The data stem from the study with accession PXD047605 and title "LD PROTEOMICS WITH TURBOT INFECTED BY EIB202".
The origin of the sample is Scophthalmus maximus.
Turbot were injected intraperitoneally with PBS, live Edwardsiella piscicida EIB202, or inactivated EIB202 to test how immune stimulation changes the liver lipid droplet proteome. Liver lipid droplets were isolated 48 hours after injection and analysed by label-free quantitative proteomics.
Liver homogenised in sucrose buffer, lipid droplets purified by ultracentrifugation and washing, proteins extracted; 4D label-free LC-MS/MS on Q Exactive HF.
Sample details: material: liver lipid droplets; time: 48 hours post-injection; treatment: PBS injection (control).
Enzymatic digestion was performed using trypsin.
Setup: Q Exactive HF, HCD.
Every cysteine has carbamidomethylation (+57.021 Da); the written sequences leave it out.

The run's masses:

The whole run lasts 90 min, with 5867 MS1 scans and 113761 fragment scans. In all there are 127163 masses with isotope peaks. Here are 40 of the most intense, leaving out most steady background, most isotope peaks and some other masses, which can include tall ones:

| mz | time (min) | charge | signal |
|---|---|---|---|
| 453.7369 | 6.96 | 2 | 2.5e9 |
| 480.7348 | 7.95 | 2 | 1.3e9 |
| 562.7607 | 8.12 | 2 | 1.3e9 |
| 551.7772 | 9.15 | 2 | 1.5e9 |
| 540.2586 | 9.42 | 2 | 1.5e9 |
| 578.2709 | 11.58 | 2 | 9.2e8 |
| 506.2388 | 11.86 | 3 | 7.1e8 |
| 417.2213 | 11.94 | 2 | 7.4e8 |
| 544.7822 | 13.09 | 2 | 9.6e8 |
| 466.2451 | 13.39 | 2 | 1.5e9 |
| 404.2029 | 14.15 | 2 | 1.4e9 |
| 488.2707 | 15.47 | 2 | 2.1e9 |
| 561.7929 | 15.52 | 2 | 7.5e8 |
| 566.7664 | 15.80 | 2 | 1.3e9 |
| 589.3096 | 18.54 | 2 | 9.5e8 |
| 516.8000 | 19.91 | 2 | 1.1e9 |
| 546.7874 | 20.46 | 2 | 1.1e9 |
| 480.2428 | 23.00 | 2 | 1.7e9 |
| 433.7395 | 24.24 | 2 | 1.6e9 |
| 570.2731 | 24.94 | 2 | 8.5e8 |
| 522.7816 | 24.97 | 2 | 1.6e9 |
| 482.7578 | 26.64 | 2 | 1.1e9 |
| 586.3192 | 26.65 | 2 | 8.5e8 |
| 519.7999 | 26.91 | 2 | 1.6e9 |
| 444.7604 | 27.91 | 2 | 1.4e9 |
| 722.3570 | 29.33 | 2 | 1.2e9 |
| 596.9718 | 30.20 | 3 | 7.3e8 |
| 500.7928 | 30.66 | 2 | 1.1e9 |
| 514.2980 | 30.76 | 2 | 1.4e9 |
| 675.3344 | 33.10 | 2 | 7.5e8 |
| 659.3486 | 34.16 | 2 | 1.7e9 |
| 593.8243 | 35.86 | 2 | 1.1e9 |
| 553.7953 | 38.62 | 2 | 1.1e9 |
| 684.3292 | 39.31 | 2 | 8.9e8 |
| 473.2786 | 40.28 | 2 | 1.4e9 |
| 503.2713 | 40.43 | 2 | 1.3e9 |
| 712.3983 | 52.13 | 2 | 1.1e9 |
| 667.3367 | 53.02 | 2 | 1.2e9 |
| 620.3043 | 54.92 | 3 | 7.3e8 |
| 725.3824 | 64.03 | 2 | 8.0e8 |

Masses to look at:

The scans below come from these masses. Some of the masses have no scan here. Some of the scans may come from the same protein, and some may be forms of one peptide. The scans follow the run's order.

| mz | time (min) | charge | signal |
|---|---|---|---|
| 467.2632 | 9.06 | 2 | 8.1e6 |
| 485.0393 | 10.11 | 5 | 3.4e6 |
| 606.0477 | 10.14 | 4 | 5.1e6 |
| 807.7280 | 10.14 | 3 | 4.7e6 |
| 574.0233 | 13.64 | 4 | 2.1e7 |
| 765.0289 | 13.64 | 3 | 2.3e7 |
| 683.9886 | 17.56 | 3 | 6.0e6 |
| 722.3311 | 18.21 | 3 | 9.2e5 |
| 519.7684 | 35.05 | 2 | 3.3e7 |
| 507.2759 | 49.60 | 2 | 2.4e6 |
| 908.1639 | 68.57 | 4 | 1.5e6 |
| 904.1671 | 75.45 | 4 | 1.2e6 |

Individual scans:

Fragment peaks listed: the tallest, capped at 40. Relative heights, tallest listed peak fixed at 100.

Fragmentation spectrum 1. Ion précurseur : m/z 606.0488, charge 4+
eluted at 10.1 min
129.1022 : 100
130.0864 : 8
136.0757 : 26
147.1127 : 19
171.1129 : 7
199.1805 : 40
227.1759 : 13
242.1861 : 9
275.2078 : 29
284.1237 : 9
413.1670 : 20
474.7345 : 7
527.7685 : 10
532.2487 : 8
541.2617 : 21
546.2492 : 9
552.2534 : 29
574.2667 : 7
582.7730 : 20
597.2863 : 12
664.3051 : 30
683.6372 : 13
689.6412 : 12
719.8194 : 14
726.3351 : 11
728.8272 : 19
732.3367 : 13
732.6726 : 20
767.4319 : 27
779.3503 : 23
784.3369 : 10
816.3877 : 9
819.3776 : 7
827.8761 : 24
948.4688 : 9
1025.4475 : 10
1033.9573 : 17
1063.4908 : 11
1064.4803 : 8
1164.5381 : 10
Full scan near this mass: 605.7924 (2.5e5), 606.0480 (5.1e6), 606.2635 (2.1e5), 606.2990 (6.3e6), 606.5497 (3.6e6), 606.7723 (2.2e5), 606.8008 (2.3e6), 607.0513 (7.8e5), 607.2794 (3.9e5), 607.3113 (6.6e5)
Proposed peptides:
1. LLKPGEEPTEYTDDEEGKDKK (prob. 99%)
From: Membrane-associated progesterone receptor component 1 (pgrmc1, A0A2U9B874)
Peak labels: y1-H2O = 129.1022 | y1-NH3 = 130.0864 | imm Y = 136.0757 | y1 = 147.1127 | a2 = 199.1805 | b2 = 227.1759 | internal LK = 242.1861 | y2 = 275.2078 | internal PGE = 284.1237 | internal PGEE = 413.1670 | y8^2 = 474.7345 | y9^2 = 532.2487 | y14^3 = 552.2534 | y10^2 = 582.7730 | y11^2 = 664.3051 | y18^3 = 689.6412 | y12-H2O^2 = 719.8194 | y12^2 = 728.8272 | y19^3 = 732.3367 | y19^3 13C = 732.6726 | b7 = 767.4319 | y13^2 = 779.3503 | y14^2 = 827.8761 | y8 = 948.4688 | y18-NH3^2 = 1025.4475 | y18^2 = 1033.9573 | y9 = 1063.4908 | y10 = 1164.5381

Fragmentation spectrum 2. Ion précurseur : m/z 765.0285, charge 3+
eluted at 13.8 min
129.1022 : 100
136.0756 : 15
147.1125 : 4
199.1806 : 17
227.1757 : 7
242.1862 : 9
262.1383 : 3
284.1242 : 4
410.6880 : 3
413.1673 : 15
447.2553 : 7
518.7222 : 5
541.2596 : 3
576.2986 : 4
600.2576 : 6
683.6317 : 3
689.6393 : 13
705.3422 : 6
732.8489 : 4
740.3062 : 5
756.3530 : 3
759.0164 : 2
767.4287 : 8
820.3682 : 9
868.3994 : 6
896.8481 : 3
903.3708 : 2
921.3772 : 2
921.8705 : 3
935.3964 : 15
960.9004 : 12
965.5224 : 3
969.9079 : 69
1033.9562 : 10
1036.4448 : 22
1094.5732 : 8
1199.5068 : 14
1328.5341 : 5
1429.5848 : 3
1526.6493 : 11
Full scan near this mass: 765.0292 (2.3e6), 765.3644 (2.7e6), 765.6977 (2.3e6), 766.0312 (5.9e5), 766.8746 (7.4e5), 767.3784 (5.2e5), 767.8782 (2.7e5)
Compared with scan 1, the neutral mass is about 128.10 Da lighter. Shared peaks include scan 1's b2, b7 and y1. Shifted by that mass, divided by the ion's charge: that scan's y8 to 820.3682 (y7 here), y8^2 to 410.6880 (y7^2 here), y9 to 935.3964 (y8 here), y10 to 1036.4448 (y9 here), y10^2 to 518.7222 (y9^2 here).
Proposed peptides:
1. LLKPGEEPTEYTDDEEGKDK (prob. 99%)
From: Membrane-associated progesterone receptor component 1 (pgrmc1, A0A2U9B874)
Peak labels: y1-H2O = 129.1022 | imm Y = 136.0756 | y1 = 147.1125 | a2 = 199.1806 | b2 = 227.1757 | internal LK = 242.1862 | y2 = 262.1383 | internal PGE = 284.1242 | y7^2 = 410.6880 | internal PGEE = 413.1673 | y4 = 447.2553 | y9^2 = 518.7222 | y5 = 576.2986 | y10^2 = 600.2576 | y18^3 = 689.6393 | y6 = 705.3422 | b7 = 767.4287 | y7 = 820.3682 | y16^2 = 921.3772 | y8 = 935.3964 | y17-H2O^2 = 960.9004 | b9 = 965.5224 | y17^2 = 969.9079 | y18^2 = 1033.9562 | y9 = 1036.4448 | b10 = 1094.5732 | y10 = 1199.5068 | y12 = 1429.5848 | y13 = 1526.6493

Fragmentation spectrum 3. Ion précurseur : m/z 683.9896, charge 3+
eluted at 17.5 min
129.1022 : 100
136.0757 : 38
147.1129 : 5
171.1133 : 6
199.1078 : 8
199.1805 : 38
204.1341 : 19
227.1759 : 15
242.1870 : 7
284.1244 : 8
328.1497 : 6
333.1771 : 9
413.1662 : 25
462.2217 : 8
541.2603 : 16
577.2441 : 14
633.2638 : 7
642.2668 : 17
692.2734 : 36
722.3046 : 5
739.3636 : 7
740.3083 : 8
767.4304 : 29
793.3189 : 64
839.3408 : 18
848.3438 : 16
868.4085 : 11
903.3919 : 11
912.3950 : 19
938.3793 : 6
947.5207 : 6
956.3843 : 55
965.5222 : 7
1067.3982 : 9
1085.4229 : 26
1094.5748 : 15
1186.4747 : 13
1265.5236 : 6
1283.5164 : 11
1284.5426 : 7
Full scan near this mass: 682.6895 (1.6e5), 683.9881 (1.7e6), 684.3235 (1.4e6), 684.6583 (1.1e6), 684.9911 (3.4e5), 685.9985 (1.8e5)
Against scan 2, this peptide measures about 243.12 Da lighter. Recurring here: scan 2's b2, b7, b9, b10 and y1. Shifted by that mass: scan 2's y4 to 204.1341 (y2 here), y5 to 333.1771 (y3 here), y6 to 462.2217 (y4 here), y7 to 577.2441 (y5 here), y8 to 692.2734 (y6 here).
Proposed peptides:
1. LLKPGEEPTEYTDDEEGK (prob. 99%)
From: Membrane-associated progesterone receptor component 1 (pgrmc1, A0A2U9B874)
Peak labels: y1-H2O = 129.1022 | imm Y = 136.0757 | y1 = 147.1129 | internal PT-CO = 171.1133 | internal PT = 199.1078 | a2 = 199.1805 | y2 = 204.1341 | b2 = 227.1759 | internal LK = 242.1870 | internal PGE = 284.1244 | internal EPT = 328.1497 | y3 = 333.1771 | internal PGEE = 413.1662 | y4 = 462.2217 | y5 = 577.2441 | y11-H2O^2 = 633.2638 | y11^2 = 642.2668 | y6 = 692.2734 | b7 = 767.4304 | y7 = 793.3189 | y15-H2O^2 = 839.3408 | y15^2 = 848.3438 | y16-H2O^2 = 903.3919 | y16^2 = 912.3950 | y8-H2O = 938.3793 | b9-H2O = 947.5207 | y8 = 956.3843 | b9 = 965.5222 | y9 = 1085.4229 | b10 = 1094.5748 | y10 = 1186.4747 | y11-H2O = 1265.5236 | y11 = 1283.5164

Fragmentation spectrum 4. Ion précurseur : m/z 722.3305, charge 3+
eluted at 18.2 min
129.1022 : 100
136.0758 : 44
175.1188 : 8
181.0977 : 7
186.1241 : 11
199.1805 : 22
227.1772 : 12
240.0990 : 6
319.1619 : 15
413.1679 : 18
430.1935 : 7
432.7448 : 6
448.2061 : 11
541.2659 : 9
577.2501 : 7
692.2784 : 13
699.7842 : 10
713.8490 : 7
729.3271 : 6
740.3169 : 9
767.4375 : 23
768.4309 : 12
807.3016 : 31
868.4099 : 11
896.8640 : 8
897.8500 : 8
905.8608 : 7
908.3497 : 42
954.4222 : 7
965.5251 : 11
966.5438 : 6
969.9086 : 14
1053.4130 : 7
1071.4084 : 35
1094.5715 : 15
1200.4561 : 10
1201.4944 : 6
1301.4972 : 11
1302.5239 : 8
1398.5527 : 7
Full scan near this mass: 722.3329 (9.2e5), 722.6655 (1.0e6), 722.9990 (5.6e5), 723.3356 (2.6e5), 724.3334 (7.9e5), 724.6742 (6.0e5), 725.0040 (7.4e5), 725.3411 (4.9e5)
Against scan 3, this peptide measures about 115.02 Da heavier. The peaks in common include scan 3's b2, b7, b9 and b10. Moved by the same mass: that scan's y2 to 319.1619 (y3 here), y3 to 448.2061 (y4 here), y4 to 577.2501 (y5 here), y5 to 692.2784 (y6 here), y6 to 807.3016 (y7 here).
Proposed peptides:
1. LLKPGEEPTEYTDDEEGKD (prob. 99%)
From: Membrane-associated progesterone receptor component 1 (pgrmc1, A0A2U9B874)
Peak labels: imm Y = 136.0758 | internal GK = 186.1241 | a2 = 199.1805 | b2 = 227.1772 | y3 = 319.1619 | internal PGEE = 413.1679 | y4-H2O = 430.1935 | b8^2 = 432.7448 | y4 = 448.2061 | y5 = 577.2501 | y6 = 692.2784 | y12^2 = 699.7842 | b7 = 767.4375 | y7 = 807.3016 | y16-H2O^2 = 896.8640 | y16^2 = 905.8608 | y8 = 908.3497 | b9 = 965.5251 | y17^2 = 969.9086 | y9-H2O = 1053.4130 | y9 = 1071.4084 | b10 = 1094.5715 | y10 = 1200.4561 | y11 = 1301.4972 | y12 = 1398.5527

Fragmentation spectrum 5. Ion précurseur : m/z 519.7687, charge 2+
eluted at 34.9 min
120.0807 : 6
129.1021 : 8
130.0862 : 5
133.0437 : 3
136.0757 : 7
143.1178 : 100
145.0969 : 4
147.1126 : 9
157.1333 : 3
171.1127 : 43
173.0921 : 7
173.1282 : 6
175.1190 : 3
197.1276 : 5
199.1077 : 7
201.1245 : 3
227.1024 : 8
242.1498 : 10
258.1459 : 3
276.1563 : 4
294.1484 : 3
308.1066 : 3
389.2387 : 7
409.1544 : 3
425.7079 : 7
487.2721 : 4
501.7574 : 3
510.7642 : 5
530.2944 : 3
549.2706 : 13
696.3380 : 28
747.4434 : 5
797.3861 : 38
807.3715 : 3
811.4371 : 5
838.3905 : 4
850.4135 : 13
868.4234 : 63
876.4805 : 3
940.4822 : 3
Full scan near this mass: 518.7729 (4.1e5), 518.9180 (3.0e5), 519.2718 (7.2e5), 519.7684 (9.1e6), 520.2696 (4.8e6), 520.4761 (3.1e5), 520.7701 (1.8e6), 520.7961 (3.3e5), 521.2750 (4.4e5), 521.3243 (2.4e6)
Proposed peptides:
1. GLATFCLEK (prob. 99%)
From: Membrane-associated progesterone receptor component 1 (pgrmc1, A0A2U9B874)
Peak labels: imm F = 120.0807 | y1-H2O = 129.1021 | y1-NH3 = 130.0862 | imm C(cam) = 133.0437 | a2 = 143.1178 | internal AT-CO = 145.0969 | y1 = 147.1126 | b2 = 171.1127 | internal AT = 173.0921 | b3 = 242.1498 | y2-H2O = 258.1459 | y2 = 276.1563 | internal FC = 308.1066 | y3 = 389.2387 | internal TFC = 409.1544 | y7-H2O^2 = 425.7079 | precursor-H2O^2 = 510.7642 | y4 = 549.2706 | y5 = 696.3380 | y6 = 797.3861 | y7-H2O = 850.4135 | y7 = 868.4234

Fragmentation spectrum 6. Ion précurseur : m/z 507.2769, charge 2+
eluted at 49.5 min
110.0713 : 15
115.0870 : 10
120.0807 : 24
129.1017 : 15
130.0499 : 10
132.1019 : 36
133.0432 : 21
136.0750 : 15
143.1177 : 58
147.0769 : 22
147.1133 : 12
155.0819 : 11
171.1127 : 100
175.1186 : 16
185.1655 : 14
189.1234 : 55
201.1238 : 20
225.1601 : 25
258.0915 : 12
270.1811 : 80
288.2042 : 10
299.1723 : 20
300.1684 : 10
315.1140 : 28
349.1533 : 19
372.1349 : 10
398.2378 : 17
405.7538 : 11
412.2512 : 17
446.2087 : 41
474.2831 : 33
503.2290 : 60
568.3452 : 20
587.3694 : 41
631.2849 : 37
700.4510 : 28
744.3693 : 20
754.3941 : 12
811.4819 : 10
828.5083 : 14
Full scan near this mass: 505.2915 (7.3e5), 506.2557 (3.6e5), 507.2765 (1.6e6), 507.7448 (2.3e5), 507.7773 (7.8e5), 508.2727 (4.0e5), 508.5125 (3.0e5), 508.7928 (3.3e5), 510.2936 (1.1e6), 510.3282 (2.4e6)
Proposed peptides:
1. VAVIGAGPCGL (prob. 99%)
From: Flavin-containing monooxygenase (SMAX5B_017607, A0A2U9C3Z0)
Peak labels: y1 = 132.1019 | imm C(cam) = 133.0432 | a2 = 143.1177 | internal GP = 155.0819 | b2 = 171.1127 | y2 = 189.1234 | internal PC = 258.0915 | b3 = 270.1811 | internal IGAG = 299.1723 | internal GPC = 315.1140 | y3 = 349.1533 | internal GPCG = 372.1349 | y4 = 446.2087 | y5 = 503.2290 | b7 = 568.3452 | y7 = 631.2849 | y8 = 744.3693

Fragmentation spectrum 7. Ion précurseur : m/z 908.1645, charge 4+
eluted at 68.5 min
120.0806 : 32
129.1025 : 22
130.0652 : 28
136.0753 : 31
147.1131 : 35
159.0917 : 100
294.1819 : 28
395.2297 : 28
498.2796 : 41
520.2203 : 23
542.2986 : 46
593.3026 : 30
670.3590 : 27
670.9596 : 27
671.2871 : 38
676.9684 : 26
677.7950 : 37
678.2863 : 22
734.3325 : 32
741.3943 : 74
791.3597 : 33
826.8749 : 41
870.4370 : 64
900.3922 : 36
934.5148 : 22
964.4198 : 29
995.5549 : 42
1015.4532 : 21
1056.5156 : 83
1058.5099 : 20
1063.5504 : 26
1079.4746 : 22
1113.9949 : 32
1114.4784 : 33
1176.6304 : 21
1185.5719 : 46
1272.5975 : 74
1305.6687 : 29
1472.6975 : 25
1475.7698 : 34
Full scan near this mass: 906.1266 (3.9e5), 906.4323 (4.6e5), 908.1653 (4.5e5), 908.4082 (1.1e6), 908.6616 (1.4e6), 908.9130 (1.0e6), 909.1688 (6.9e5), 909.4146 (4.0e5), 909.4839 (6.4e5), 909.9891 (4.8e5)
Proposed peptides:
1. DALKDEHDDLSDLNAM[Oxidation]QTESLSEWEAQFTFK (prob. 99%)
From: Membrane-associated progesterone receptor component 1 (pgrmc1, A0A2U9B874)
Peak labels: imm F = 120.0806 | y1-H2O = 129.1025 | y1 = 147.1131 | imm W = 159.0917 | y2 = 294.1819 | y3 = 395.2297 | b9^2 = 520.2203 | y4 = 542.2986 | y5 = 670.3590 | b18^3 = 676.9684 | b12^2 = 677.7950 | b13^2 = 734.3325 | y6 = 741.3943 | b14^2 = 791.3597 | b15^2 = 826.8749 | y7 = 870.4370 | b16^2 = 900.3922 | b17^2 = 964.4198 | y8 = 1056.5156 | b19^2 = 1079.4746 | b20-NH3^2 = 1114.4784 | y9 = 1185.5719 | y10 = 1272.5975 | y12 = 1472.6975

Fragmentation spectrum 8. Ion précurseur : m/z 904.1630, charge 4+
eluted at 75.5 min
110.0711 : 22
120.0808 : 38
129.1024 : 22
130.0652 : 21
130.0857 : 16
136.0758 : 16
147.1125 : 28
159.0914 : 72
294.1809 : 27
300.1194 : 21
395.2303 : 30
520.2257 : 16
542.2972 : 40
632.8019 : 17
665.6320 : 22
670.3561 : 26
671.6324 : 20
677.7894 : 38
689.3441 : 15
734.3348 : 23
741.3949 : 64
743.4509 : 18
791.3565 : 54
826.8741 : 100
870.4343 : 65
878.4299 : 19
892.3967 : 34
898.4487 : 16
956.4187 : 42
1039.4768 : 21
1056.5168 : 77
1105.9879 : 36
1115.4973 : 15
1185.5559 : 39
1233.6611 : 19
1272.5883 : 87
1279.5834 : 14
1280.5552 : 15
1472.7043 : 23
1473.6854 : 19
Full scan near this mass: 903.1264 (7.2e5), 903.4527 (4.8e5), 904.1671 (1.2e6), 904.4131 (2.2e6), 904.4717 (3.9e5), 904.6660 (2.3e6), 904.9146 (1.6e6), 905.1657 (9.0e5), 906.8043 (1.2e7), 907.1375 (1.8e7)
Against scan 7, the neutral mass is about 16.01 Da lighter. Shared peaks include scan 7's y4, y5, y6, y7, y8, y9, y10 and y12. Moved by the same mass, divided by the ion's charge: that scan's b16^2 to 892.3967, b17^2 to 956.4187, b18^3 to 671.6324.
Proposed peptides:
1. DALKDEHDDLSDLNAMQTESLSEWEAQFTFK (prob. 99%)
From: Membrane-associated progesterone receptor component 1 (pgrmc1, A0A2U9B874)
Peak labels: imm H = 110.0711 | imm F = 120.0808 | y1-H2O = 129.1024 | y1-NH3 = 130.0857 | y1 = 147.1125 | imm W = 159.0914 | y2 = 294.1809 | y3 = 395.2303 | b9^2 = 520.2257 | y4 = 542.2972 | y5 = 670.3561 | b18^3 = 671.6324 | b12^2 = 677.7894 | b13^2 = 734.3348 | y6 = 741.3949 | b14^2 = 791.3565 | b15^2 = 826.8741 | y7 = 870.4343 | b16^2 = 892.3967 | b17^2 = 956.4187 | y8-NH3 = 1039.4768 | y8 = 1056.5168 | b20-H2O^2 = 1105.9879 | y9 = 1185.5559 | y10 = 1272.5883 | y12 = 1472.7043

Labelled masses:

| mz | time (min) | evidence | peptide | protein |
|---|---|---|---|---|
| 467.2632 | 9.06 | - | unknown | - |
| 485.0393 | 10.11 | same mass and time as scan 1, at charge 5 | LLKPGEEPTEYTDDEEGKDKK | pgrmc1 |
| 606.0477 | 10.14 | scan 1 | LLKPGEEPTEYTDDEEGKDKK | pgrmc1 |
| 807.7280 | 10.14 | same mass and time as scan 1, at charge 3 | LLKPGEEPTEYTDDEEGKDKK | pgrmc1 |
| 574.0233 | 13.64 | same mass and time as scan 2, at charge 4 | LLKPGEEPTEYTDDEEGKDK | pgrmc1 |
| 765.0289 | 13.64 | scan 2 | LLKPGEEPTEYTDDEEGKDK | pgrmc1 |
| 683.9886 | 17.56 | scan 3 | LLKPGEEPTEYTDDEEGK | pgrmc1 |
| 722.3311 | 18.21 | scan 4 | LLKPGEEPTEYTDDEEGKD | pgrmc1 |
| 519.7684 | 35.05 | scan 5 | GLATFCLEK | pgrmc1 |
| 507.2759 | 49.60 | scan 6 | VAVIGAGPCGL | Flavin-containing monooxygenase (A0A2U9C3Z0) |
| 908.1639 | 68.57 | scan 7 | DALKDEHDDLSDLNAM[Oxidation]QTESLSEWEAQFTFK | pgrmc1 |
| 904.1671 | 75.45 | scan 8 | DALKDEHDDLSDLNAMQTESLSEWEAQFTFK | pgrmc1 |

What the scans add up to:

- Scans 1, 2, 3, 4, 5, 7 and 8: 6 peptides of Membrane-associated progesterone receptor component 1 (pgrmc1, A0A2U9B874). These scans cover residues 113-152 and 159-179 of its 181 residues.